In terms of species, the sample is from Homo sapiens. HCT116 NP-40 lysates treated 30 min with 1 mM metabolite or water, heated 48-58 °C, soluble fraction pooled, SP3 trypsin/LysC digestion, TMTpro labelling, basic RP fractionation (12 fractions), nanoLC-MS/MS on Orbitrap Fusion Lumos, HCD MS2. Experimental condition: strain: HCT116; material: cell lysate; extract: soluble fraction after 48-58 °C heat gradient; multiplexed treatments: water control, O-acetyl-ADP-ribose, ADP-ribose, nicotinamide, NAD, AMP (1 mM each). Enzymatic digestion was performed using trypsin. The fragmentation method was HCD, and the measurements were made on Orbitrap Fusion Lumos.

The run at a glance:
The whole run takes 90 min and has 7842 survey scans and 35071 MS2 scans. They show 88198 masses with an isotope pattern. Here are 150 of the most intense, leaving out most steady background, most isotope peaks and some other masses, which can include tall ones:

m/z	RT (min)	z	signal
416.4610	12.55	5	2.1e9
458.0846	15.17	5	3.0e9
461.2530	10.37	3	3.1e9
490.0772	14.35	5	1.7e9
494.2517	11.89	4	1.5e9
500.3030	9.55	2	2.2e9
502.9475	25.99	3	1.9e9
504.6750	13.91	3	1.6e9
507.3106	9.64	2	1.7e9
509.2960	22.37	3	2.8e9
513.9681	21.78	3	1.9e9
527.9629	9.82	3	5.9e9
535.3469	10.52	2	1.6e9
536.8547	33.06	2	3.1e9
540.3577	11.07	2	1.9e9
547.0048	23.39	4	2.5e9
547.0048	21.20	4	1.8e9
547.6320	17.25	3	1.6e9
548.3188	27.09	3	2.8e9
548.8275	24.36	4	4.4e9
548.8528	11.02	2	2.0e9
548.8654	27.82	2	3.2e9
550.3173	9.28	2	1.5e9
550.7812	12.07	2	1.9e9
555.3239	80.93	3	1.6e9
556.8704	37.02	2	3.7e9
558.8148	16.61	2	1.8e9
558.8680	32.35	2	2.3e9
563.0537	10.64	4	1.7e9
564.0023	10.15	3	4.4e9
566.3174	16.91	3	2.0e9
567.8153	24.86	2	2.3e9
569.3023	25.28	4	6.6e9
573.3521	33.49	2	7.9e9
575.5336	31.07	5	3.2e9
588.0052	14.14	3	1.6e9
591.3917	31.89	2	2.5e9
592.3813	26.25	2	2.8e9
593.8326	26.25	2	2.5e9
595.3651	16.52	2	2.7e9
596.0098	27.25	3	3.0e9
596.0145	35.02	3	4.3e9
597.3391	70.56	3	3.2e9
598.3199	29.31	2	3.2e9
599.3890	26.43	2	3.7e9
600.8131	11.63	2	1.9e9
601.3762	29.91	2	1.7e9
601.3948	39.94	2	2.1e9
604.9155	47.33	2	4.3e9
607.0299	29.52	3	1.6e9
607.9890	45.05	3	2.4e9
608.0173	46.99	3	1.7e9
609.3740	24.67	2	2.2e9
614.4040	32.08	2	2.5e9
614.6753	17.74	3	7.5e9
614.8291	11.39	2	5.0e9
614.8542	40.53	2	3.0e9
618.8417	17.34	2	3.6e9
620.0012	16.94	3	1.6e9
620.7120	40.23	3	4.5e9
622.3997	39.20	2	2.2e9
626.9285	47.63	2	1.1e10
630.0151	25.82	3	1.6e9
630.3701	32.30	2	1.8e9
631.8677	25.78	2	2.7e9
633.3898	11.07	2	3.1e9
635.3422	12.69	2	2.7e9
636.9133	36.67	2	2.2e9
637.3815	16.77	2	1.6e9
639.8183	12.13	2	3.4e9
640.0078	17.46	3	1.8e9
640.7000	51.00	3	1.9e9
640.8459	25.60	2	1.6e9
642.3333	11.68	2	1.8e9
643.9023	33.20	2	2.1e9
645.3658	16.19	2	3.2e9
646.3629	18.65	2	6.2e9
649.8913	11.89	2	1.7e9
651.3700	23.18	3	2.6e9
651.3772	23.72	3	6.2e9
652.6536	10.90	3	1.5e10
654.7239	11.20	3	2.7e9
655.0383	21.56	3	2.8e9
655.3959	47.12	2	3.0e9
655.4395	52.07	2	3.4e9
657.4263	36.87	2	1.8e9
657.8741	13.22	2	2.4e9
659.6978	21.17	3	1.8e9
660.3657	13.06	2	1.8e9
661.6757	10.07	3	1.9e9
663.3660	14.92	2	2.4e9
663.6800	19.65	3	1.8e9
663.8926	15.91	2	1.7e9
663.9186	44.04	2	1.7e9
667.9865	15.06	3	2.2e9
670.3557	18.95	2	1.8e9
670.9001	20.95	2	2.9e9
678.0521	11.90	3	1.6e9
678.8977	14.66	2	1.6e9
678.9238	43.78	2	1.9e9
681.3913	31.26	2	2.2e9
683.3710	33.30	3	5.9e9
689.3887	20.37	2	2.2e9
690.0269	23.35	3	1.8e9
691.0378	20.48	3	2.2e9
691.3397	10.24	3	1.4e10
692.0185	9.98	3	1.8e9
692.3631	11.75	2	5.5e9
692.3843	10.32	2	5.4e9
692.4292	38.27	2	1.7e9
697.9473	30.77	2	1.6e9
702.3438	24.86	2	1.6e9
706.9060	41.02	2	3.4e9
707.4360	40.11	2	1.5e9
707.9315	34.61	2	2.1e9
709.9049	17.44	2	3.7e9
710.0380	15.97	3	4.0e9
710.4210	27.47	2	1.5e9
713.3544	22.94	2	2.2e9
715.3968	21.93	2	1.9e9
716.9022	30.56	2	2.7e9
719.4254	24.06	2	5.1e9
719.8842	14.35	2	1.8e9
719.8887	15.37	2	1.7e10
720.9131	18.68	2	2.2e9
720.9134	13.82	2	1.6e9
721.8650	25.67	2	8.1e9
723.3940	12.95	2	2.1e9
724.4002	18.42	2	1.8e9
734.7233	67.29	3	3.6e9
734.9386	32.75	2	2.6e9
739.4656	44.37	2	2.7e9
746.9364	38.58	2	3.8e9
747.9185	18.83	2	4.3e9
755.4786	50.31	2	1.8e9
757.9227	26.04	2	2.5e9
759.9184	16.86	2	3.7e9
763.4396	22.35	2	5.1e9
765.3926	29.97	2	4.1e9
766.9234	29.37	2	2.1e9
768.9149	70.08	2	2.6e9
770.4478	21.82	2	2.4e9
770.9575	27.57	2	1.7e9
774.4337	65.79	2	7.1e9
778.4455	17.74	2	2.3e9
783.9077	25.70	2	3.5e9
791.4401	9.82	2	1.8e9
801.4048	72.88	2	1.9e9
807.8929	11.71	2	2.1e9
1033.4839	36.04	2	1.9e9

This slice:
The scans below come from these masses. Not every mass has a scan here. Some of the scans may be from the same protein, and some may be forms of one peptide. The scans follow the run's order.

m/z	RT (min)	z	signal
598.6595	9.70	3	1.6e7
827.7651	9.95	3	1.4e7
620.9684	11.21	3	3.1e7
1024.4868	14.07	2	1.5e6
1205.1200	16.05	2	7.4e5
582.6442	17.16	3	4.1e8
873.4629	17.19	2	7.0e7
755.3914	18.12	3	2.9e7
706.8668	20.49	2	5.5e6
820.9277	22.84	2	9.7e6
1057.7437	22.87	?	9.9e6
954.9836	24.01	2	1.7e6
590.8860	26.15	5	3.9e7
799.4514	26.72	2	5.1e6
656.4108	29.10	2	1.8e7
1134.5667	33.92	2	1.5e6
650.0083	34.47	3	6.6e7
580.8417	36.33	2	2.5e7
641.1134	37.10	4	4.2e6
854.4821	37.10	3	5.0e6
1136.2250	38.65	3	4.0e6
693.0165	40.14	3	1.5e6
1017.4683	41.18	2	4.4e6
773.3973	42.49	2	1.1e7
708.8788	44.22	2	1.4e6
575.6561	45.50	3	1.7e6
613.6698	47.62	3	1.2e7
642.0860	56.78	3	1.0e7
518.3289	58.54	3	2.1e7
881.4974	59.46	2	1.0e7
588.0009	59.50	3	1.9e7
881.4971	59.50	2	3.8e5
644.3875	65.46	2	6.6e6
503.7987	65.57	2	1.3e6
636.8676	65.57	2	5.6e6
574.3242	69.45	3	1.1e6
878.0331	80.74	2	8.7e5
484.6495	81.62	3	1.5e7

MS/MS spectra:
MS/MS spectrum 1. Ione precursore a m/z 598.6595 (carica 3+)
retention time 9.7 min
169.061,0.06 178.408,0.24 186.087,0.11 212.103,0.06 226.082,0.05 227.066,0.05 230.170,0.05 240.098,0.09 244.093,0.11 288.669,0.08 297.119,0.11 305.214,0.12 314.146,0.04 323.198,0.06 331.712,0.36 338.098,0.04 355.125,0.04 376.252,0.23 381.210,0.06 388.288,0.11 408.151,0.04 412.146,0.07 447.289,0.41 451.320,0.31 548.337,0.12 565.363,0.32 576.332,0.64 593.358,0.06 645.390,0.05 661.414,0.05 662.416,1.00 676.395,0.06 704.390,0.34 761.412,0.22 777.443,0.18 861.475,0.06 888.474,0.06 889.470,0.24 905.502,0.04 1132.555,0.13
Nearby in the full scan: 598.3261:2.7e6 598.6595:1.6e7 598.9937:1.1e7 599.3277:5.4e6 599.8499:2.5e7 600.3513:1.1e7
Leading candidate: (tmtpro)-AAEQGQQDPNK(tmtpro), almost certain
Fragment assignments: [(662.42, "y_3"), (576.33, "b_3"), (447.29, "b_2"), (331.71, "y_3²⁺"), (704.39, "b_4"), (565.36, "y_2"), (451.32, "y_1"), (889.47, "b_6"), (376.25, "b_1"), (761.41, "b_5"), (777.44, "y_4"), (1132.56, "b_8"), (548.34, "a_3"), (305.21, "tag ion"), (244.09, "int(QD)"), (186.09, "int(QG)"), (888.47, "y_5-NH3"), (676.40, "a_4"), (323.20, "y_3-NH3²⁺"), (212.10, "int(PN)"), (861.48, "a_6"), (645.39, "y_3-NH3"), (314.15, "int(QGQ)"), (905.50, "y_5")]

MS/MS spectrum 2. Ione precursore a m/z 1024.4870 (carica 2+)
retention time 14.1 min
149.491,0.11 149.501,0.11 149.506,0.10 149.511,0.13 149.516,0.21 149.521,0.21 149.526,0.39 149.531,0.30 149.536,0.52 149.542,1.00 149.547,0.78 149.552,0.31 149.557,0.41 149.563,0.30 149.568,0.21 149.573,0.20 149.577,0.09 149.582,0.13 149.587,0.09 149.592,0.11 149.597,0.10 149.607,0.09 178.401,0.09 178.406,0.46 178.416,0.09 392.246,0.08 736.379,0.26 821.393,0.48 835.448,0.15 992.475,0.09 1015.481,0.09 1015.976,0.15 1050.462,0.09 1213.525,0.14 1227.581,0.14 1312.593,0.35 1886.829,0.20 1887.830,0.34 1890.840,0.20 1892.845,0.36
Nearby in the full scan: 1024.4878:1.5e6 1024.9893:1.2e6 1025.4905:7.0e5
Leading candidate: (tmtpro)-SQTDVYNDSTNLAC(cam)R, highly likely
Fragment assignments: [(821.39, "y_7"), (1312.59, "y_11"), (736.38, "b_4"), (1015.98, "precursor-NH3²⁺"), (835.45, "b_5"), (1213.53, "y_10"), (1227.58, "b_8"), (1050.46, "y_9"), (1015.48, "precursor-H2O²⁺"), (392.25, "b_1")]

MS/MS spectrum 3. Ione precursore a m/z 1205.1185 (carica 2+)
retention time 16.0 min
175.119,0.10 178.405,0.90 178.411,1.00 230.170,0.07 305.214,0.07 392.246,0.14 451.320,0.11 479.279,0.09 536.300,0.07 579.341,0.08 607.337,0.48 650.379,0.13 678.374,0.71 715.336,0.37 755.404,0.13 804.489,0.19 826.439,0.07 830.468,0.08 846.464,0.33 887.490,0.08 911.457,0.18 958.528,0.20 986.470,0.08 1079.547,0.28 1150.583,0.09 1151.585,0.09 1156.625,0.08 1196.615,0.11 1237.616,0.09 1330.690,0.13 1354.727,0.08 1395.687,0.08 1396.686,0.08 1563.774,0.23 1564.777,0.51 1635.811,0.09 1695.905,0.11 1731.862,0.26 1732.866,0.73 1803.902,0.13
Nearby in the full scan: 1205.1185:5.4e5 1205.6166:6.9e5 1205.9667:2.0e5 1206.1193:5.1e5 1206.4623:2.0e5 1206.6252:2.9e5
Leading candidate: (tmtpro)-SSGAAPAPASASAPAPVPGGEAER, almost certain
Fragment assignments: [(678.37, "b_5"), (607.34, "b_4"), (715.34, "y_7"), (846.46, "b_7"), (1079.55, "y_11"), (1731.86, "y_19"), (1563.77, "y_17"), (911.46, "y_9"), (392.25, "b_1"), (650.38, "a_5"), (1330.69, "b_13"), (1196.62, "precursor-NH3²⁺"), (175.12, "y_1"), (479.28, "b_2"), (1151.59, "y_12 isotope"), (1150.58, "y_12"), (1237.62, "y_13"), (579.34, "a_4"), (1396.69, "y_15 isotope"), (1395.69, "y_15"), (305.21, "tag ion"), (536.30, "b_3")]

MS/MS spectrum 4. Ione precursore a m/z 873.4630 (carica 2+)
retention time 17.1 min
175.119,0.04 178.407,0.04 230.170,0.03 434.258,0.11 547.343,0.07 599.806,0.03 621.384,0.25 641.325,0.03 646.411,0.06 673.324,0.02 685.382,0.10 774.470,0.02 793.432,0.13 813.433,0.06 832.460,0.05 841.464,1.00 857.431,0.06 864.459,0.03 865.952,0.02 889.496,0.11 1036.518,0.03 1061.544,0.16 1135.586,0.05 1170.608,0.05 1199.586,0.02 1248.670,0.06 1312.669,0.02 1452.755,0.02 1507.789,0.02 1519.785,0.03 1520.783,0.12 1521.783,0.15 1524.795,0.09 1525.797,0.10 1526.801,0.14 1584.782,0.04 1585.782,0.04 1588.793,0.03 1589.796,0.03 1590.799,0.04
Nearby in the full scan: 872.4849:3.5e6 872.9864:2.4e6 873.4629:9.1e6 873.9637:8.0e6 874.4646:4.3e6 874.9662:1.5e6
Leading candidate: (tmtpro)-EIVQDGDHM(ox)IIR, almost certain
Fragment assignments: [(841.46, "precursor-CH4SO²⁺"), (621.38, "y_5-CH4SO"), (1061.54, "b_7"), (793.43, "y_7-CH4SO"), (434.26, "b_1"), (889.50, "b_5"), (685.38, "y_5"), (547.34, "b_2"), (857.43, "y_7"), (646.41, "b_3"), (1248.67, "y_11-CH4SO"), (1135.59, "y_10-CH4SO"), (175.12, "y_1"), (864.46, "precursor-H2O²⁺"), (599.81, "b_8²⁺"), (1036.52, "y_9-CH4SO"), (774.47, "b_4"), (673.32, "b_9²⁺"), (1199.59, "y_10"), (1312.67, "y_11")]

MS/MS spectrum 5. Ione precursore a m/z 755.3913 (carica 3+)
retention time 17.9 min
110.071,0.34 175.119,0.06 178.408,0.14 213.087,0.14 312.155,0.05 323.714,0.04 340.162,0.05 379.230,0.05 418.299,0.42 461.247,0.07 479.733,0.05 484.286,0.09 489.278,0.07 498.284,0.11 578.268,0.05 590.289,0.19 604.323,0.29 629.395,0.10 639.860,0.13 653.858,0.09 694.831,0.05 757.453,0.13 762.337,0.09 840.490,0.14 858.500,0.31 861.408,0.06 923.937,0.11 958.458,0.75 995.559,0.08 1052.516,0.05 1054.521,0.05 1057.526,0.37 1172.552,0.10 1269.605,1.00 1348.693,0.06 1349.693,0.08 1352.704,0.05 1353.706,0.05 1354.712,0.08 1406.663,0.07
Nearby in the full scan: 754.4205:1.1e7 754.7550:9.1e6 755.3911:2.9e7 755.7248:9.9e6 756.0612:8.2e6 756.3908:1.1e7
Leading candidate: (tmtpro)-LPNQTHPDVPVGDESQAR, almost certain
Fragment assignments: [(1269.61, "y_12"), (958.46, "y_9"), (418.30, "b_1"), (1057.53, "y_10"), (110.07, "immonium H"), (858.50, "b_5"), (604.32, "b_8²⁺"), (590.29, "y_5"), (840.49, "b_5-H2O"), (213.09, "int(PD)"), (757.45, "b_4"), (923.94, "y_17²⁺"), (498.28, "b_6²⁺"), (629.40, "b_3"), (1172.55, "y_11"), (653.86, "b_9²⁺"), (762.34, "y_7"), (995.56, "b_6"), (461.25, "y_4"), (489.28, "b_6-H2O²⁺"), (1406.66, "y_13"), (175.12, "y_1"), (861.41, "y_8"), (479.73, "y_9²⁺"), (312.16, "int(PDV)"), (578.27, "y_11-NH3²⁺"), (694.83, "y_13-H2O²⁺"), (340.16, "int(PNQ)")]

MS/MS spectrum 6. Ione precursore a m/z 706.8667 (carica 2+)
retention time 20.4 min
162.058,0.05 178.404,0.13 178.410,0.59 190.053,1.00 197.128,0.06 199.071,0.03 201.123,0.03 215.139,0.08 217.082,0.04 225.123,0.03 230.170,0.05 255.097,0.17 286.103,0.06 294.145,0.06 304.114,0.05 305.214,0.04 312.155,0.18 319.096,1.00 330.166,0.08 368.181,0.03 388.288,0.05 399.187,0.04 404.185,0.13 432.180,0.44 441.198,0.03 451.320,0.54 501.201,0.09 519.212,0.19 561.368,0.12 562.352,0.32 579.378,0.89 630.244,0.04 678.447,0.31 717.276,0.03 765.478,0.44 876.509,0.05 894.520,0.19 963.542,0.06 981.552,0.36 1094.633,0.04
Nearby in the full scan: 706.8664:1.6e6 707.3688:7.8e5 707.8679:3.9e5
Leading candidate: (ac)-M(ox)ELSESVQK(tmtpro), almost certain
Fragment assignments: [(319.10, "b_2"), (190.05, "b_1"), (579.38, "y_2"), (451.32, "y_1"), (765.48, "y_4"), (432.18, "b_3"), (981.55, "y_6"), (562.35, "y_2-NH3"), (678.45, "y_3"), (894.52, "y_5"), (519.21, "b_4"), (312.16, "int(ELS-H2O)"), (255.10, "b_2-CH4SO"), (404.19, "a_3"), (561.37, "y_2-H2O"), (501.20, "b_4-H2O"), (330.17, "int(ELS)"), (963.54, "y_6-H2O"), (286.10, "int(SES-H2O)"), (876.51, "y_5-H2O"), (162.06, "a_1"), (304.11, "int(SES)"), (217.08, "int(SE)"), (305.21, "tag ion"), (1094.63, "y_7"), (630.24, "b_5-H2O"), (717.28, "b_6-H2O"), (368.18, "b_3-CH4SO"), (199.07, "int(SE-H2O)"), (201.12, "int(LS)")]

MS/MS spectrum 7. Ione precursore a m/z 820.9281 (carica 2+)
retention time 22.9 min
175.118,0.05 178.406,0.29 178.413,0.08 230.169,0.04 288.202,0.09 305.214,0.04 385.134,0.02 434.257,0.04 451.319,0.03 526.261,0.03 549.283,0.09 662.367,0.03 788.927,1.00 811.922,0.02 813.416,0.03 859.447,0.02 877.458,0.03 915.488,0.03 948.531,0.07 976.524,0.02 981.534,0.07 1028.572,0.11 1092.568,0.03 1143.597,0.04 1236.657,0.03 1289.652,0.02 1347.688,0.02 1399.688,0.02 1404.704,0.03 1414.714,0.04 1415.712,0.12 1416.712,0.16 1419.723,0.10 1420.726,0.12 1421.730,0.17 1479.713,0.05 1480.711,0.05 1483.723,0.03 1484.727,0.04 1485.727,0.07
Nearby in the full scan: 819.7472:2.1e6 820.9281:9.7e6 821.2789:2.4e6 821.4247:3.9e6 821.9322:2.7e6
Leading candidate: (tmtpro)-EDIQSVM(ox)TEIR, highly likely
Fragment assignments: [(788.93, "precursor-CH4SO²⁺"), (1028.57, "y_9-CH4SO"), (288.20, "y_2"), (549.28, "b_2"), (948.53, "a_6"), (175.12, "y_1"), (305.21, "tag ion"), (434.26, "b_1"), (1143.60, "y_10-CH4SO"), (662.37, "b_3"), (1092.57, "y_9"), (877.46, "b_5"), (915.49, "y_8-CH4SO"), (976.52, "b_6"), (1289.65, "b_9-CH4SO"), (811.92, "precursor-H2O²⁺"), (859.45, "b_5-H2O")]

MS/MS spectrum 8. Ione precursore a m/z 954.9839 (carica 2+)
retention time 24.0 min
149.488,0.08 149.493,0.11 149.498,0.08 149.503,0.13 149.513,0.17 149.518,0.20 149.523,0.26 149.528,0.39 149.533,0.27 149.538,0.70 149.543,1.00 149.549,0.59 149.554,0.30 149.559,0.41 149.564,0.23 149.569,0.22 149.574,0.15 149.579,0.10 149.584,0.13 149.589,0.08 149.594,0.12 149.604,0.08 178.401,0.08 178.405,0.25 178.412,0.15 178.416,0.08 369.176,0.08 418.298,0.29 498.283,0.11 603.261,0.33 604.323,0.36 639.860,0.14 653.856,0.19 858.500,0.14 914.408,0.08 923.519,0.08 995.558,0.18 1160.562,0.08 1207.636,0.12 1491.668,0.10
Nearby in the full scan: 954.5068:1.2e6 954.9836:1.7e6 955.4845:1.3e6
Against scan 5, the neutral mass is about 355.20 Da lighter. Recurring here: scan 5's b_1, b_5, b_6, b_8²⁺ and b_9²⁺. Moved by the same mass: scan 5's y_9 to 603.26 (y_6 here), y_12 to 914.41 (y_9 here).
Leading candidate: (tmtpro)-LPNQTHPDVPVGDES, more likely than not
Fragment assignments: [(604.32, "b_8²⁺"), (603.26, "y_6"), (418.30, "b_1"), (653.86, "b_9²⁺"), (995.56, "b_6"), (858.50, "b_5"), (1207.64, "b_8"), (1491.67, "y_14"), (369.18, "int(PVGD)"), (914.41, "y_9")]

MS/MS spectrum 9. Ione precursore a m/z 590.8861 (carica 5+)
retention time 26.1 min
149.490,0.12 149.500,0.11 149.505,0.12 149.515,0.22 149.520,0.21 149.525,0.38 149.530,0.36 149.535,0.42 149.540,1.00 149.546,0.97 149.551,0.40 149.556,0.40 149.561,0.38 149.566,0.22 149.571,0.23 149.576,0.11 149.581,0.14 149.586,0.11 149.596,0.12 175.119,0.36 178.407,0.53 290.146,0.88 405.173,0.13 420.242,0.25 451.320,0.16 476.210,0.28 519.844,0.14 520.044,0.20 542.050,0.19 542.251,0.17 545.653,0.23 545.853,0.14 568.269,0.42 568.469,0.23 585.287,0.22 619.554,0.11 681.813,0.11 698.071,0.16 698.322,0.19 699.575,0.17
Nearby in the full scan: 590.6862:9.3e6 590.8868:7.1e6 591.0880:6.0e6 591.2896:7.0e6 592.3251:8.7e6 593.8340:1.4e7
Leading candidate: not identified

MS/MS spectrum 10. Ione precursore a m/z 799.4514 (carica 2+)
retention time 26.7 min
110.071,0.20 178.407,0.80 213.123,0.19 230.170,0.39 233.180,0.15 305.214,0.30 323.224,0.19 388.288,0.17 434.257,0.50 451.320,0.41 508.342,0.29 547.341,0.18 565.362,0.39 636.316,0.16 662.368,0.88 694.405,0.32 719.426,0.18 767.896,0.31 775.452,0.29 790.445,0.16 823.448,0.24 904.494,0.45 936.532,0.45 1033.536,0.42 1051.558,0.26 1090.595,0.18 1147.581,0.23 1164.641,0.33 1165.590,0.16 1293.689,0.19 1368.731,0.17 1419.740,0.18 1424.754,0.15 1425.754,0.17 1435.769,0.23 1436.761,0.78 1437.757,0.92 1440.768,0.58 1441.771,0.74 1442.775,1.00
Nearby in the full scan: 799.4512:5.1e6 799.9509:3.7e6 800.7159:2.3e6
Leading candidate: (tmtpro)-ELDLEENK(tmtpro), almost certain
Fragment assignments: [(662.37, "b_3"), (434.26, "b_1"), (936.53, "y_5"), (904.49, "b_5"), (1033.54, "b_6"), (451.32, "y_1"), (565.36, "y_2"), (1164.64, "y_7"), (694.41, "y_3"), (305.21, "tag ion"), (775.45, "b_4"), (1051.56, "y_6"), (823.45, "y_4"), (1147.58, "b_7"), (547.34, "b_2"), (790.45, "precursor-H2O²⁺")]

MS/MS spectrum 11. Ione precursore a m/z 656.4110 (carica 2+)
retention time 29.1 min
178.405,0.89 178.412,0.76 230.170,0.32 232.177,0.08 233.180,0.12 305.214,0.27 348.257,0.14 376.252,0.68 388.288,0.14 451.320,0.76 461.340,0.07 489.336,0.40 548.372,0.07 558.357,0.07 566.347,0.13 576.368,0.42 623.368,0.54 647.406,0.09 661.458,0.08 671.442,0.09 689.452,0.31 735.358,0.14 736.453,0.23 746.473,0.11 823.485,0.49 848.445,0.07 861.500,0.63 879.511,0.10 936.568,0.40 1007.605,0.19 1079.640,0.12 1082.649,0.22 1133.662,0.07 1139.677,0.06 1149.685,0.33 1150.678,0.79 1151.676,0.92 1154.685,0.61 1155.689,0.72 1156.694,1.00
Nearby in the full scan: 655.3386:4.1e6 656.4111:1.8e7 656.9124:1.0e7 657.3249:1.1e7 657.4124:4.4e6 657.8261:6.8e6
Leading candidate: (tmtpro)-ALSLGDK(tmtpro), almost certain
Fragment assignments: [(451.32, "y_1"), (376.25, "b_1"), (861.50, "b_6"), (623.37, "y_3"), (823.49, "y_5"), (576.37, "b_3"), (936.57, "y_6"), (489.34, "b_2"), (689.45, "b_4"), (305.21, "tag ion"), (736.45, "y_4"), (348.26, "a_1"), (566.35, "y_2"), (746.47, "b_5"), (671.44, "b_4-H2O"), (647.41, "precursor-H2O²⁺"), (661.46, "a_4"), (461.34, "a_2"), (548.37, "a_3"), (558.36, "b_3-H2O")]

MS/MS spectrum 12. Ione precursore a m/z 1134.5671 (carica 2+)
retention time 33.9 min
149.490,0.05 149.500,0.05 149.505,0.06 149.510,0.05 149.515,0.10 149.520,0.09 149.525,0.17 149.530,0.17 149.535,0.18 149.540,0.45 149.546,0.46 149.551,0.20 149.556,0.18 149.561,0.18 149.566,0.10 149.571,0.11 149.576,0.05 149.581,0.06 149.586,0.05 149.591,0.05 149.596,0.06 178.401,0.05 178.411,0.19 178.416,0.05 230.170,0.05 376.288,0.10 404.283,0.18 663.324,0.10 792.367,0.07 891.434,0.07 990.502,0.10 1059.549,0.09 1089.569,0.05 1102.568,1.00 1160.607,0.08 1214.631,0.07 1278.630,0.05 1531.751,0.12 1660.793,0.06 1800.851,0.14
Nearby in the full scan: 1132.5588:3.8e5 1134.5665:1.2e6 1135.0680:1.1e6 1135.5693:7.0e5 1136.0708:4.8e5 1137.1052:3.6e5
Leading candidate: (tmtpro)-VGM(ox)EGGQEAVVVELQC(cam)SR, almost certain
Fragment assignments: [(1102.57, "precursor-CH4SO²⁺"), (404.28, "b_1"), (1800.85, "y_17-CH4SO"), (1531.75, "y_14"), (663.32, "y_5"), (990.50, "y_8"), (376.29, "a_1"), (1160.61, "y_10"), (792.37, "y_6"), (1214.63, "b_10-CH4SO"), (891.43, "y_7"), (1660.79, "y_15"), (1089.57, "y_9"), (1278.63, "b_10")]

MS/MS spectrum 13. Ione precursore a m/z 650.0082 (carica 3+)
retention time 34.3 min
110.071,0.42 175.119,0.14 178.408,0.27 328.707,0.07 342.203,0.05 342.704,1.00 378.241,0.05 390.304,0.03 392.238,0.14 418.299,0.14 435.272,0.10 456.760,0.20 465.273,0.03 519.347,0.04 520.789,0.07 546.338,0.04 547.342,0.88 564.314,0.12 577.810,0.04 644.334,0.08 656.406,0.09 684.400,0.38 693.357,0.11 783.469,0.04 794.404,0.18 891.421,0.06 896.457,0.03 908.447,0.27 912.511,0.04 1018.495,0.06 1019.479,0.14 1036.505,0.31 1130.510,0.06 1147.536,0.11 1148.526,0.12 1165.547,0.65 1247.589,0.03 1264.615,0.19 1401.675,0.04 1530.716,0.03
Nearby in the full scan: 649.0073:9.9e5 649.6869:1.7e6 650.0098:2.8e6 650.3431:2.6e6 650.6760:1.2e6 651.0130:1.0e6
Leading candidate: (tmtpro)-IEHVEQNTEEFLR, almost certain
Fragment assignments: [(342.70, "b_3²⁺"), (547.34, "b_2"), (1165.55, "y_9"), (110.07, "immonium H"), (684.40, "b_3"), (1036.51, "y_8"), (908.45, "y_7"), (456.76, "b_5²⁺"), (1264.62, "y_10"), (794.40, "y_6"), (1019.48, "y_8-NH3"), (175.12, "y_1"), (418.30, "b_1"), (392.24, "b_4²⁺"), (1148.53, "y_9-NH3"), (564.31, "y_4"), (1147.54, "y_9-H2O"), (693.36, "y_5"), (435.27, "y_3"), (656.41, "a_3"), (644.33, "precursor-NH3³⁺"), (520.79, "b_6²⁺"), (891.42, "y_7-NH3"), (1018.50, "y_8-H2O"), (912.51, "b_5"), (577.81, "b_7²⁺"), (519.35, "a_2"), (783.47, "b_4"), (1401.68, "y_11"), (1530.72, "y_12"), (390.30, "a_1"), (1247.59, "y_10-NH3")]

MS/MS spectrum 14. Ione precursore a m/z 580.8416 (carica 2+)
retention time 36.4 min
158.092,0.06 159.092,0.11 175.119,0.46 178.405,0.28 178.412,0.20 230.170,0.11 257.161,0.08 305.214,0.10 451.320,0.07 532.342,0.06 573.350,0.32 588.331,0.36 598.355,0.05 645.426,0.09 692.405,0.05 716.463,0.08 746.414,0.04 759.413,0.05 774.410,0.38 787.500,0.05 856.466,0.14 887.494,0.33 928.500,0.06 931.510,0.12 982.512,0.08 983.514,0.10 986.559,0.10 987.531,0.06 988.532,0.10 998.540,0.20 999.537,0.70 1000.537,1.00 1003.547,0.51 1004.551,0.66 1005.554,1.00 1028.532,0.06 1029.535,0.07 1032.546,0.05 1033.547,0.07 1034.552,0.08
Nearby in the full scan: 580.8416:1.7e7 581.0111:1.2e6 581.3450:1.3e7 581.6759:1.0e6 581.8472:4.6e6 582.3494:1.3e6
Leading candidate: (tmtpro)-PGEWLVR, almost certain
Fragment assignments: [(175.12, "y_1"), (774.41, "b_4"), (588.33, "b_3"), (887.49, "b_5"), (573.35, "y_4"), (159.09, "immonium W"), (986.56, "b_6"), (305.21, "tag ion"), (257.16, "y_2-NH3"), (158.09, "y_1-NH3"), (759.41, "y_6"), (746.41, "a_4")]

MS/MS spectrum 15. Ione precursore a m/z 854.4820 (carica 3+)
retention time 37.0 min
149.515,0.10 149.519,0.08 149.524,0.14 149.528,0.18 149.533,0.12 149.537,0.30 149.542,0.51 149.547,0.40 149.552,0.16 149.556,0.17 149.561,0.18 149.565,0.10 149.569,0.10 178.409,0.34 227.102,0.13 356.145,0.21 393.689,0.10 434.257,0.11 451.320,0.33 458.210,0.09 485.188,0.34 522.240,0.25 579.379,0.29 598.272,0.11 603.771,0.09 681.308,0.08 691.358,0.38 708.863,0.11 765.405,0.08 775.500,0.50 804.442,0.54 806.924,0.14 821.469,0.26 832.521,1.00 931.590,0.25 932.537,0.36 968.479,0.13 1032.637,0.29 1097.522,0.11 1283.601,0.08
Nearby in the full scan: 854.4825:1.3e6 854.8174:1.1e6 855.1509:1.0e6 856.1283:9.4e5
Leading candidate: EAGELK(tmtpro)PEEEITVGPVQK(tmtpro), highly likely
Fragment assignments: [(832.52, "y_5"), (775.50, "y_4"), (932.54, "b_6"), (485.19, "int(PEEE)"), (451.32, "y_1"), (579.38, "y_2"), (1032.64, "y_7"), (931.59, "y_6"), (356.15, "int(PEE)"), (806.92, "b_12-H2O²⁺"), (598.27, "int(PEEEI)"), (708.86, "b_10²⁺"), (765.41, "b_11²⁺")]

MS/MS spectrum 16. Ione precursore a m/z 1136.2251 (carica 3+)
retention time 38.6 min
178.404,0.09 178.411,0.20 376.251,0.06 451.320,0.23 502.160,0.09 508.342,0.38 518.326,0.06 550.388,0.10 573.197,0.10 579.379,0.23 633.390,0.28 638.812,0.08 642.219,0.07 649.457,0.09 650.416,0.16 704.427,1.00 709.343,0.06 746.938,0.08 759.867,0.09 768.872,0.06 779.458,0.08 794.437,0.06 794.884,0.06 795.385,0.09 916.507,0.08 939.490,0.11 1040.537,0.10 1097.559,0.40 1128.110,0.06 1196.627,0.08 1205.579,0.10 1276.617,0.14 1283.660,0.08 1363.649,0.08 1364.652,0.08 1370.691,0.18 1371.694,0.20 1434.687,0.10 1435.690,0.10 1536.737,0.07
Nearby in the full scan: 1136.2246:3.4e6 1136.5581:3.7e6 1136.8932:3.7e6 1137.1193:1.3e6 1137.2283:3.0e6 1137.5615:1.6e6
Leading candidate: (tmtpro)-SAGLAPDC(cam)EASATAETTVSSVGTC(cam)EAAGK(tmtpro), almost certain
Fragment assignments: [(704.43, "b_5"), (1097.56, "y_8"), (508.34, "y_2"), (633.39, "b_4"), (451.32, "y_1"), (579.38, "y_3"), (1371.69, "y_11 isotope"), (1370.69, "y_11"), (650.42, "y_4"), (1276.62, "b_10"), (939.49, "y_6"), (1205.58, "b_9"), (1435.69, "b_12 isotope"), (573.20, "int(PDC(cam)EA)"), (1040.54, "y_7"), (1434.69, "b_12"), (502.16, "int(PDC(cam)E)"), (1364.65, "b_11 isotope"), (1196.63, "y_9"), (1283.66, "y_10"), (779.46, "y_5"), (916.51, "b_7"), (1363.65, "b_11")]

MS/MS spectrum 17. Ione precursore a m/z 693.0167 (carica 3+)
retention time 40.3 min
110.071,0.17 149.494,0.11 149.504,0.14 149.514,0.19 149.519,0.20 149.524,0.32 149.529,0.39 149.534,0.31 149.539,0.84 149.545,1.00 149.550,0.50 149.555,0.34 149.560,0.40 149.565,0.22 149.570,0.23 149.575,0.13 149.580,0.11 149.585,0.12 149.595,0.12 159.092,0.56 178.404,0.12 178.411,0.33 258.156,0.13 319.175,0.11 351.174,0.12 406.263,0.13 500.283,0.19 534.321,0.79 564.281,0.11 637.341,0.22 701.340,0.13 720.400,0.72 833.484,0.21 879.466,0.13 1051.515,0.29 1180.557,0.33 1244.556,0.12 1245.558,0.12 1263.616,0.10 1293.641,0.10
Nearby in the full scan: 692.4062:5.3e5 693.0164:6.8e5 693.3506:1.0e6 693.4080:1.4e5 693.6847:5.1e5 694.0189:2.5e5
Leading candidate: (tmtpro)-TQWIEGDELHLEM(ox)R, almost certain
Fragment assignments: [(534.32, "b_2"), (720.40, "b_3"), (159.09, "immonium W"), (1180.56, "y_10-CH4SO"), (1051.52, "y_9-CH4SO"), (637.34, "y_5-CH4SO"), (833.48, "b_4"), (500.28, "y_4-CH4SO"), (110.07, "immonium H"), (406.26, "b_1"), (258.16, "y_2-CH4SO"), (879.47, "y_7-CH4SO"), (701.34, "y_5"), (1245.56, "y_10 isotope"), (351.17, "y_5²⁺"), (1244.56, "y_10"), (564.28, "y_4"), (319.18, "y_5-CH4SO²⁺"), (1263.62, "b_8"), (1293.64, "y_11-CH4SO")]

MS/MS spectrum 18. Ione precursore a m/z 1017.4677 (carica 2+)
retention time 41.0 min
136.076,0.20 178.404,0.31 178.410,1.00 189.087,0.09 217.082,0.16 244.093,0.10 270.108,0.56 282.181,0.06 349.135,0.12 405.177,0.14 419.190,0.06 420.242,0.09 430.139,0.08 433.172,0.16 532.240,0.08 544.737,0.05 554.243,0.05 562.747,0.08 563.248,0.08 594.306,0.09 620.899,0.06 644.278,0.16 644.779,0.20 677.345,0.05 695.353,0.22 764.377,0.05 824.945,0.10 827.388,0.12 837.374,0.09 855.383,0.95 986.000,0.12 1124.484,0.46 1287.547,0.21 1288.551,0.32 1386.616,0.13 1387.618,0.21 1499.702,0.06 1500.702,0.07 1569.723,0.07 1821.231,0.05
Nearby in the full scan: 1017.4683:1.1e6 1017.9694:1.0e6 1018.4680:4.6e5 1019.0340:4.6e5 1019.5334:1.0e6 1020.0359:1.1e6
Leading candidate: (tmtpro)-DSSTC(cam)PGDYVLSVSEN, almost certain
Fragment assignments: [(855.38, "b_5"), (270.11, "int(PGD)"), (1124.48, "b_8"), (1288.55, "b_9 isotope"), (695.35, "b_4"), (1387.62, "b_10 isotope"), (1287.55, "b_9"), (136.08, "immonium Y"), (433.17, "int(PGDY)"), (1386.62, "b_10"), (827.39, "a_5"), (349.14, "y_3"), (244.09, "y_2-H2O"), (837.37, "b_5-H2O"), (420.24, "b_1"), (594.31, "b_3"), (532.24, "int(PGDYV)"), (430.14, "int(C(cam)PGD)"), (1500.70, "b_11 isotope"), (1499.70, "b_11"), (677.35, "b_4-H2O")]

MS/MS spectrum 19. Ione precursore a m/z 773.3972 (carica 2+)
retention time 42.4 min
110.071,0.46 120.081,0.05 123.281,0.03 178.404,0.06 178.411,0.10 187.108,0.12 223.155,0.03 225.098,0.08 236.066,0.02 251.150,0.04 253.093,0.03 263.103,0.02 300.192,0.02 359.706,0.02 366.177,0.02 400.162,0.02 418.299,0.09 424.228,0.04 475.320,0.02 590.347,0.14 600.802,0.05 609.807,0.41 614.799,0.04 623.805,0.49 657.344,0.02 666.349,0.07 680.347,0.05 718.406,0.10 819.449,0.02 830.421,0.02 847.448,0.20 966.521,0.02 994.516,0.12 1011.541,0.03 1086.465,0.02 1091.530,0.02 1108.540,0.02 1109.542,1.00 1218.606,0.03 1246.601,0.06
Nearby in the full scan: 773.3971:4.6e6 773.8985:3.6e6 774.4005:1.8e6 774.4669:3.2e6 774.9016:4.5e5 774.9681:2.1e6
Leading candidate: (tmtpro)-IGDQEFDHLPA, almost certain
Fragment assignments: [(1109.54, "b_7"), (623.81, "b_8²⁺"), (110.07, "immonium H"), (847.45, "b_5"), (590.35, "b_3"), (994.52, "b_6"), (187.11, "y_2"), (718.41, "b_4"), (418.30, "b_1"), (225.10, "int(DH-CO)"), (1246.60, "b_8"), (120.08, "immonium F"), (680.35, "b_9²⁺"), (614.80, "b_8-H2O²⁺"), (251.15, "int(HL)"), (223.16, "int(HL-CO)"), (1218.61, "a_8"), (253.09, "int(DH)"), (966.52, "a_6"), (263.10, "int(FD)"), (475.32, "b_2"), (300.19, "y_3"), (400.16, "int(FDH)"), (819.45, "a_5"), (1091.53, "b_7-H2O"), (830.42, "b_5-NH3"), (366.18, "int(DHL)")]

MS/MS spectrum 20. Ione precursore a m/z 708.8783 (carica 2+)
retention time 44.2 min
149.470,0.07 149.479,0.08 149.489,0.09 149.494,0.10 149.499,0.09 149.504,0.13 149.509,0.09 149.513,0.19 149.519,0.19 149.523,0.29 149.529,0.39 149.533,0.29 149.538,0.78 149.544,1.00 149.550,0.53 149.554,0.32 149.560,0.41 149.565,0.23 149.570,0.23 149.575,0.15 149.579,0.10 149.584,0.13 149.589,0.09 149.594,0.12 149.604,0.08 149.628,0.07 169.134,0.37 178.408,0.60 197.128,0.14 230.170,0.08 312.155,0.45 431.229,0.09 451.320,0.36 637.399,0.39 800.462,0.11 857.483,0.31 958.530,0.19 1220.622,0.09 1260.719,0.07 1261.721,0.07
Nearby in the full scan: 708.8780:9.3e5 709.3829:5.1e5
Leading candidate: PVDFTGYWK(tmtpro), almost certain
Fragment assignments: [(312.16, "b_3"), (637.40, "y_2"), (169.13, "a_2"), (451.32, "y_1"), (857.48, "y_4"), (958.53, "y_5"), (197.13, "b_2"), (800.46, "y_3"), (1220.62, "y_7")]

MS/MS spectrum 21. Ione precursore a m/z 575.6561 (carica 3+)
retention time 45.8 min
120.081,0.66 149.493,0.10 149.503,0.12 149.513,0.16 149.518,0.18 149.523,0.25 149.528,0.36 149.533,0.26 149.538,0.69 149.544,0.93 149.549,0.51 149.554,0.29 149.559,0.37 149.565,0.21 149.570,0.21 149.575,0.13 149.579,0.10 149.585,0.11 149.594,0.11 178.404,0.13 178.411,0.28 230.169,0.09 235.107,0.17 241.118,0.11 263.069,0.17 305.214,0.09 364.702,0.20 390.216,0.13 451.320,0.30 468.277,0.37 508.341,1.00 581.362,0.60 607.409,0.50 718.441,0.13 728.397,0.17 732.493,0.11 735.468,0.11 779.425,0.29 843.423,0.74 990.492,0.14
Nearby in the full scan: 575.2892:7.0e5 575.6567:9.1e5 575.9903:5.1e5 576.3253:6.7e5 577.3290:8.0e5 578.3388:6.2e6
Leading candidate: (tmtpro)-YIM(ox)DFQVGK(tmtpro), almost certain
Fragment assignments: [(508.34, "y_2"), (843.42, "b_4"), (120.08, "immonium F"), (581.36, "b_2"), (607.41, "y_3"), (468.28, "b_1"), (451.32, "y_1"), (779.43, "b_4-CH4SO"), (263.07, "int(M(ox)D)"), (728.40, "b_3"), (990.49, "b_5"), (718.44, "y_4-NH3"), (735.47, "y_4"), (305.21, "tag ion")]

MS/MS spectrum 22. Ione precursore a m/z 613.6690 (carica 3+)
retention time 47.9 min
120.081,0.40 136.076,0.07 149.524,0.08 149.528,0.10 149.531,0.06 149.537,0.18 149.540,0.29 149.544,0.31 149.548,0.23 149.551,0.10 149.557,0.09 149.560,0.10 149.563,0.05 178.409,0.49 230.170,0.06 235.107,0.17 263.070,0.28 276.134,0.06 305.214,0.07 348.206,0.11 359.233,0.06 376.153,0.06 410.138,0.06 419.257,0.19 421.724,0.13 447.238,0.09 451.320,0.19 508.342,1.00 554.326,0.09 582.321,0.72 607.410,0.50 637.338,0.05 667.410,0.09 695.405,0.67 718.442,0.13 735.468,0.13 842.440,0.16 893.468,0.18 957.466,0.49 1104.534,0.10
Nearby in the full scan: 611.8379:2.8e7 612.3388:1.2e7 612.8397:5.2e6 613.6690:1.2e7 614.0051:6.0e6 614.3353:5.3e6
Relative to scan 21, the neutral mass is about 114.04 Da heavier. Recurring here: that scan's y_1, y_2, y_3 and y_4. Shifted by that mass: scan 21's b_1 to 582.32 (b_2 here), b_2 to 695.41 (b_3 here), b_3 to 842.44 (b_4 here), b_4 to 957.47 (b_5 here), b_5 to 1104.53 (b_6 here).
Leading candidate: (tmtpro)-NYIM(ox)DFQVGK(tmtpro), almost certain
Fragment assignments: [(508.34, "y_2"), (582.32, "b_2"), (695.41, "b_3"), (607.41, "y_3"), (957.47, "b_5"), (120.08, "immonium F"), (263.07, "int(M(ox)D)"), (419.26, "b_1"), (451.32, "y_1"), (893.47, "b_5-CH4SO"), (842.44, "b_4"), (735.47, "y_4"), (718.44, "y_4-NH3"), (1104.53, "b_6"), (667.41, "a_3"), (554.33, "a_2"), (305.21, "tag ion"), (136.08, "immonium Y"), (276.13, "int(FQ)"), (376.15, "int(IM(ox)D)"), (410.14, "int(M(ox)DF)")]

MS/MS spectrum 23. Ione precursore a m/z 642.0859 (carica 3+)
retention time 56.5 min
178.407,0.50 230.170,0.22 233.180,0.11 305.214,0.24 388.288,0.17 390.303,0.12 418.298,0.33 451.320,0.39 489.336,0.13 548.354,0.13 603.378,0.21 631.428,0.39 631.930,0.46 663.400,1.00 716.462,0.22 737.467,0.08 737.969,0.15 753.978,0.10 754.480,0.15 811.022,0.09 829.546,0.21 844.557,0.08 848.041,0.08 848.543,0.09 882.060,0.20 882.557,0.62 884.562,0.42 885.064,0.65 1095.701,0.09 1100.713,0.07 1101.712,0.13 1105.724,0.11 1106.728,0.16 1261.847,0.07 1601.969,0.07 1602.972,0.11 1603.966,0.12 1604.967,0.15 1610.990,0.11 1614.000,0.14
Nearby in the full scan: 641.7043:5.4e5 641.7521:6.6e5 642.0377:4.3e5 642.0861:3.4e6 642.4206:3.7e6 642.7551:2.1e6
Leading candidate: (tmtpro)-IANLLK(tmtpro)PDK(tmtpro), almost certain
Fragment assignments: [(663.40, "y_3"), (631.93, "b_6²⁺ isotope"), (451.32, "y_1"), (631.43, "b_6²⁺"), (418.30, "b_1"), (305.21, "tag ion"), (716.46, "b_4"), (603.38, "b_3"), (829.55, "b_5"), (754.48, "y_8²⁺ isotope"), (489.34, "b_2"), (548.35, "y_4²⁺"), (390.30, "a_1"), (753.98, "y_8²⁺"), (1095.70, "y_4"), (737.47, "b_8²⁺"), (1261.85, "b_6")]

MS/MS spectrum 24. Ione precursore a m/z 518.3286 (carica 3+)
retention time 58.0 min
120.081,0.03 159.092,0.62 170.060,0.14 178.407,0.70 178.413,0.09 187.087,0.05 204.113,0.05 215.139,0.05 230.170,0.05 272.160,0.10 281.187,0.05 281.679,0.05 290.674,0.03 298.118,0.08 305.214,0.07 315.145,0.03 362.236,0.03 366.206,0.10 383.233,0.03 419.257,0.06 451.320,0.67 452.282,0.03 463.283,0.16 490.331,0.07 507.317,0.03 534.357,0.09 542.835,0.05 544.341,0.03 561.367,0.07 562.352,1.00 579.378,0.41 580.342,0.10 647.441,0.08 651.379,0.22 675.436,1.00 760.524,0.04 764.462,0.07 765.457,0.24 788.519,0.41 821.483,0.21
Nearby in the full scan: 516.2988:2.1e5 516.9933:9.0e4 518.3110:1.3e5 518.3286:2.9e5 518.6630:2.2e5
Leading candidate: (tmtpro)-GTVLIWQK(tmtpro), almost certain
Fragment assignments: [(675.44, "b_4"), (562.35, "b_3"), (451.32, "y_1"), (159.09, "immonium W"), (579.38, "y_2"), (788.52, "b_5"), (765.46, "y_3"), (463.28, "b_2"), (534.36, "a_3"), (647.44, "a_4"), (305.21, "tag ion"), (561.37, "y_2-H2O"), (281.68, "y_2-NH3²⁺"), (760.52, "a_5"), (315.15, "int(WQ)"), (544.34, "b_3-H2O"), (383.23, "y_3²⁺"), (362.24, "b_1")]

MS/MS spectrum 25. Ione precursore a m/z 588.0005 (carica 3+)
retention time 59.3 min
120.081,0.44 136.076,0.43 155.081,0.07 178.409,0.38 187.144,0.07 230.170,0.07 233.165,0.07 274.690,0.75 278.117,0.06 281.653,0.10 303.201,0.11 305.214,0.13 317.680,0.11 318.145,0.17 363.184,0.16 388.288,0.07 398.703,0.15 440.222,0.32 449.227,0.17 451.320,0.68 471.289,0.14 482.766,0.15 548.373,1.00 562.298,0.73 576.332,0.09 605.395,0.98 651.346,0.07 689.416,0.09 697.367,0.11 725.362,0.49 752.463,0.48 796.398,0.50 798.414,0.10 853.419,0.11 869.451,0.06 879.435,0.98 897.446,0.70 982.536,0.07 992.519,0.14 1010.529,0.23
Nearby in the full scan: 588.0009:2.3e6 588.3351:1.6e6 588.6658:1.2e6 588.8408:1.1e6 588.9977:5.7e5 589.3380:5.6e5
Leading candidate: (tmtpro)-PC(cam)YATLFGPK(tmtpro), almost certain
Fragment assignments: [(548.37, "y_2"), (879.44, "b_5-H2O"), (605.40, "y_3"), (274.69, "y_2²⁺"), (562.30, "b_2"), (897.45, "b_5"), (451.32, "y_1"), (796.40, "b_4"), (725.36, "b_3"), (752.46, "y_4"), (120.08, "immonium F"), (136.08, "immonium Y"), (1010.53, "b_6"), (992.52, "b_6-H2O"), (305.21, "tag ion"), (697.37, "a_3"), (303.20, "y_3²⁺"), (155.08, "int(GP)"), (982.54, "a_6"), (869.45, "a_5")]

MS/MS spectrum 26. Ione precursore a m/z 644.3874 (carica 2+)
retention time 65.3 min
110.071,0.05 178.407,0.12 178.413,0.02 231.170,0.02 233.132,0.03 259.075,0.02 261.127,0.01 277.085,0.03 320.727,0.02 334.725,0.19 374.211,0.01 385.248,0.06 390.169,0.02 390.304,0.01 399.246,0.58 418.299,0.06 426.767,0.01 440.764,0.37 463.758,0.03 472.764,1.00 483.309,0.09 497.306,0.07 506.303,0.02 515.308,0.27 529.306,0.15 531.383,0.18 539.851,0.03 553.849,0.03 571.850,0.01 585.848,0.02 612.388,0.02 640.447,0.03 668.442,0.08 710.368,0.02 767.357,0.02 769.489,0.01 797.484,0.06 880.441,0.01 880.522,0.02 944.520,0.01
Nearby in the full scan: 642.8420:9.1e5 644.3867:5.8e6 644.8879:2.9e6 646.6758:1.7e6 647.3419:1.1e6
Leading candidate: (tmtpro)-LLHEM(ox)ILV, almost certain
Fragment assignments: [(472.76, "b_5²⁺"), (399.25, "b_4²⁺"), (531.38, "b_2"), (529.31, "b_6²⁺"), (668.44, "b_3"), (418.30, "b_1"), (797.48, "b_4"), (110.07, "immonium H"), (463.76, "b_5-H2O²⁺"), (233.13, "int(M(ox)I-CO)"), (640.45, "a_3"), (277.09, "int(EM(ox))"), (585.85, "b_7²⁺"), (612.39, "precursor-CH4SO²⁺"), (259.08, "int(EM(ox)-H2O)"), (231.17, "y_2"), (880.52, "b_5-CH4SO"), (390.17, "int(EM(ox)I)"), (374.21, "int(M(ox)IL)"), (390.30, "a_1"), (944.52, "b_5"), (769.49, "a_4"), (261.13, "int(M(ox)I)")]

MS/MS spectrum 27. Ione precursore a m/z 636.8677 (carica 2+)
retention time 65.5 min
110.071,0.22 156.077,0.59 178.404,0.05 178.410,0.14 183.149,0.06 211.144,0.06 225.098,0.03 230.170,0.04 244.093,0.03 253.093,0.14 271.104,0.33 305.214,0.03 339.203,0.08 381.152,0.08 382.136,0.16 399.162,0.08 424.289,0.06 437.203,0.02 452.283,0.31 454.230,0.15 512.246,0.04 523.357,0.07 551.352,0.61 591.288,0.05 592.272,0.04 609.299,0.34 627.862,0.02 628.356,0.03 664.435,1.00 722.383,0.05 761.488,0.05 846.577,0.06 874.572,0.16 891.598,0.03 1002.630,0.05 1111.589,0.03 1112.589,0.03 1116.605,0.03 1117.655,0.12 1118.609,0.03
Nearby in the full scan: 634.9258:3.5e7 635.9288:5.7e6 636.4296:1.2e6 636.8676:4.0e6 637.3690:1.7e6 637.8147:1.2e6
Leading candidate: (tmtpro)-FVLPLQDH, almost certain
Fragment assignments: [(664.44, "b_3"), (551.35, "b_2"), (156.08, "y_1"), (609.30, "y_5"), (271.10, "y_2"), (452.28, "b_1"), (110.07, "immonium H"), (382.14, "y_3-NH3"), (874.57, "b_5"), (454.23, "int(PLQD)"), (253.09, "y_2-H2O"), (1117.66, "b_7"), (381.15, "y_3-H2O"), (339.20, "int(PLQ)"), (399.16, "y_3"), (523.36, "a_2"), (846.58, "a_5"), (424.29, "a_1"), (211.14, "int(LP)"), (183.15, "int(LP-CO)"), (591.29, "y_5-H2O"), (761.49, "b_4"), (722.38, "y_6"), (1002.63, "b_6"), (592.27, "y_5-NH3"), (512.25, "y_4"), (305.21, "tag ion"), (244.09, "int(QD)"), (628.36, "precursor-NH3²⁺"), (627.86, "precursor-H2O²⁺")]

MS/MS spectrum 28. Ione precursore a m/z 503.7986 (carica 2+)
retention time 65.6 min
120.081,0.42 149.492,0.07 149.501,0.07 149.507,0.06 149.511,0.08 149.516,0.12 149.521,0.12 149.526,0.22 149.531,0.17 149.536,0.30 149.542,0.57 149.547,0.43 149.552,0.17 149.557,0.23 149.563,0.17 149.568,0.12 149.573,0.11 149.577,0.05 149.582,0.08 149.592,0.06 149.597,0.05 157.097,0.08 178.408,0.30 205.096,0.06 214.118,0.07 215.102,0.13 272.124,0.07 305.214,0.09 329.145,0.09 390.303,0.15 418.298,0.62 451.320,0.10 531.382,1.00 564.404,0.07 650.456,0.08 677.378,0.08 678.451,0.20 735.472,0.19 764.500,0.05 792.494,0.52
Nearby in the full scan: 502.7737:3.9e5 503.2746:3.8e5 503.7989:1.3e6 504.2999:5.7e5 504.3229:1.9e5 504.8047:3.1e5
Leading candidate: none found

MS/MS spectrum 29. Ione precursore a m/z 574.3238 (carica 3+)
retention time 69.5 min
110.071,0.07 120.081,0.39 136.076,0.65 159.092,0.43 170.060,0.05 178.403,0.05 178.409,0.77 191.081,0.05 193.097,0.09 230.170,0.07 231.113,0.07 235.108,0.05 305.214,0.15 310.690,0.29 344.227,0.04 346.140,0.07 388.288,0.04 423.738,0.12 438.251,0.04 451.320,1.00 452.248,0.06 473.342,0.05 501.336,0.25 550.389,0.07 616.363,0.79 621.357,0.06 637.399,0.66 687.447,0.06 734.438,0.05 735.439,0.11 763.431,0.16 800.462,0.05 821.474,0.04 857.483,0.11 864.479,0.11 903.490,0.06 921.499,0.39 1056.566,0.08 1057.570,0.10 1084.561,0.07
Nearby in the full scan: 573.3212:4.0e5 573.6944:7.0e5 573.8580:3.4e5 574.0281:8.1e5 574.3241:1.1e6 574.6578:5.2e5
Against scan 20, the neutral mass is about 304.21 Da heavier. Shared peaks include scan 20's y_1, y_2, y_3 and y_4. Shifted by that mass: that scan's b_2 to 501.34, b_3 to 616.36.
Leading candidate: (tmtpro)-PVDFTGYWK(tmtpro), almost certain
Fragment assignments: [(451.32, "y_1"), (616.36, "b_3"), (637.40, "y_2"), (136.08, "immonium Y"), (159.09, "immonium W"), (921.50, "b_6"), (120.08, "immonium F"), (310.69, "y_2-NH3²⁺"), (501.34, "b_2"), (763.43, "b_4"), (305.21, "tag ion"), (857.48, "y_4"), (735.44, "a_4"), (864.48, "b_5"), (1057.57, "a_7 isotope"), (1056.57, "a_7"), (1084.56, "b_7"), (903.49, "b_6-H2O"), (800.46, "y_3"), (473.34, "a_2")]

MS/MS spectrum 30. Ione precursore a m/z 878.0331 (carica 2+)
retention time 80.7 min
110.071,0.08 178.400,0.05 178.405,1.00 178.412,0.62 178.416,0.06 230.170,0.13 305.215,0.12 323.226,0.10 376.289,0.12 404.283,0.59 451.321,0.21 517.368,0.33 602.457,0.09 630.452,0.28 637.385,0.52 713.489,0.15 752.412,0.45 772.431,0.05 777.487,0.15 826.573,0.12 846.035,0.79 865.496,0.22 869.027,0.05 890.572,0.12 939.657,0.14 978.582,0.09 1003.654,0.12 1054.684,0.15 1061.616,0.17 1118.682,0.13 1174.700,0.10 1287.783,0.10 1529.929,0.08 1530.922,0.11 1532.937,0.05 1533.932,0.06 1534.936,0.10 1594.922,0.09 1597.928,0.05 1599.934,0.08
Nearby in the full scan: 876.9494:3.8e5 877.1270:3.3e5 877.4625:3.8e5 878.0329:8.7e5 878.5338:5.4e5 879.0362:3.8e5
Leading candidate: (tmtpro)-VIIM(ox)ILN(deam)GEK(tmtpro), almost certain
Fragment assignments: [(846.04, "precursor-CH4SO²⁺"), (404.28, "b_1"), (637.39, "y_3"), (752.41, "y_4"), (517.37, "b_2"), (630.45, "b_3"), (865.50, "y_5"), (451.32, "y_1"), (1061.62, "y_7-CH4SO"), (1054.68, "b_7-CH4SO"), (777.49, "b_4"), (713.49, "b_4-CH4SO"), (939.66, "b_6-CH4SO"), (1118.68, "b_7"), (305.22, "tag ion"), (890.57, "b_5"), (826.57, "b_5-CH4SO"), (1003.65, "b_6"), (376.29, "a_1"), (1174.70, "y_8-CH4SO"), (1287.78, "y_9-CH4SO"), (602.46, "a_3"), (978.58, "y_6"), (869.03, "precursor-H2O²⁺")]

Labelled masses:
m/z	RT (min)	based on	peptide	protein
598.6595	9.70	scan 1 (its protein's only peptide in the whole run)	(tmtpro)-AAEQGQQDPNK(tmtpro)	APBB2 (rests on one peptide)
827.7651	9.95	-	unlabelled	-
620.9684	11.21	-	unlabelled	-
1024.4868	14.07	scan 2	(tmtpro)-SQTDVYNDSTNLAC(cam)R	SPAST
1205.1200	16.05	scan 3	(tmtpro)-SSGAAPAPASASAPAPVPGGEAER	SPAST
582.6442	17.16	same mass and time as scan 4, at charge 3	(tmtpro)-EIVQDGDHM(ox)IIR	RBP1
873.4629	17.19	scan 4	(tmtpro)-EIVQDGDHM(ox)IIR	RBP1
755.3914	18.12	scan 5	(tmtpro)-LPNQTHPDVPVGDESQAR	SARS2
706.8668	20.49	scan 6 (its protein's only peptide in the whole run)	(ac)-M(ox)ELSESVQK(tmtpro)	COMMD3 (rests on one peptide)
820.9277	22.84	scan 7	(tmtpro)-EDIQSVM(ox)TEIR	COPB1
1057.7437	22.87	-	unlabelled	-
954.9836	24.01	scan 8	(tmtpro)-LPNQTHPDVPVGDES (uncertain)	SARS2, if the peptide is right
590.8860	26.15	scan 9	unlabelled	-
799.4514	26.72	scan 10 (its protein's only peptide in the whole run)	(tmtpro)-ELDLEENK(tmtpro)	SHOC2 (rests on one peptide)
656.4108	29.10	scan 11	(tmtpro)-ALSLGDK(tmtpro)	COPB1 (or a close relative)
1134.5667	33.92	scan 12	(tmtpro)-VGM(ox)EGGQEAVVVELQC(cam)SR	PARP4
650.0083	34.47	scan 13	(tmtpro)-IEHVEQNTEEFLR	PARP4
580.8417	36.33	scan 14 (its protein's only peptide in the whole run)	(tmtpro)-PGEWLVR	HTATIP2 (rests on one peptide)
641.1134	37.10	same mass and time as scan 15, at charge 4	EAGELK(tmtpro)PEEEITVGPVQK(tmtpro)	COPB1
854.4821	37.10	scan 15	EAGELK(tmtpro)PEEEITVGPVQK(tmtpro)	COPB1
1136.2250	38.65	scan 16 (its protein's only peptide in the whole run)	(tmtpro)-SAGLAPDC(cam)EASATAETTVSSVGTC(cam)EAAGK(tmtpro)	HINT3 (rests on one peptide)
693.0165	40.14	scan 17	(tmtpro)-TQWIEGDELHLEM(ox)R	RBP1
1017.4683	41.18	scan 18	(tmtpro)-DSSTC(cam)PGDYVLSVSEN	CRKL
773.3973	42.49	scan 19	(tmtpro)-IGDQEFDHLPA	CRKL
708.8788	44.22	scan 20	PVDFTGYWK(tmtpro)	RBP1
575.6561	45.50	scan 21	(tmtpro)-YIM(ox)DFQVGK(tmtpro)	RBP1
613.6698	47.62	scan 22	(tmtpro)-NYIM(ox)DFQVGK(tmtpro)	RBP1
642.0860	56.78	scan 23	(tmtpro)-IANLLK(tmtpro)PDK(tmtpro)	RBP1
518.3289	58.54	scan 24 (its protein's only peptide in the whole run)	(tmtpro)-GTVLIWQK(tmtpro)	THG1L (rests on one peptide)
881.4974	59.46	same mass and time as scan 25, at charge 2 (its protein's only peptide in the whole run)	(tmtpro)-PC(cam)YATLFGPK(tmtpro)	CRIP2 (rests on one peptide)
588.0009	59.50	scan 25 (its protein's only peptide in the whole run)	(tmtpro)-PC(cam)YATLFGPK(tmtpro)	CRIP2 (rests on one peptide)
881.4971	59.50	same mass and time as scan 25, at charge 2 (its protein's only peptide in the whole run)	(tmtpro)-PC(cam)YATLFGPK(tmtpro)	CRIP2 (rests on one peptide)
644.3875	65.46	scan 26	(tmtpro)-LLHEM(ox)ILV	COPB1
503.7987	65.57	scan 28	unlabelled	-
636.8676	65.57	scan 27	(tmtpro)-FVLPLQDH	COPB1
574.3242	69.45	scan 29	(tmtpro)-PVDFTGYWK(tmtpro)	RBP1
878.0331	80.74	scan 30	(tmtpro)-VIIM(ox)ILN(deam)GEK(tmtpro)	COPB1
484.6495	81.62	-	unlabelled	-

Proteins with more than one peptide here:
- Scans 2 and 3: 2 peptides of Spastin (SPAST, Q9UBP0). These scans cover residues 92-115 and 207-221 of its 616 residues.
- Scans 4, 17, 20, 21, 22, 23 and 29: 6 peptides of Retinol-binding protein 1 (RBP1, P09455). These scans cover residues 2-10, 33-53, 60-69 and 108-121 of its 135 residues.
- Scans 7, 11, 15, 26, 27 and 30: 6 peptides of Coatomer subunit beta (COPB1, P53618). These scans cover residues 45-54, 65-72, 94-101, 470-480, 496-513 and 937-943 of its 953 residues. 1 of the peptides could also come from a close relative.
- Scans 12 and 13: 2 peptides of Protein mono-ADP-ribosyltransferase PARP4 (PARP4, Q9UKK3). These scans cover residues 160-177 and 382-394 of its 1724 residues.
- Scans 18 and 19: 2 peptides of Crk-like protein (CRKL, P46109). These scans cover residues 40-55 and 73-83 of its 303 residues.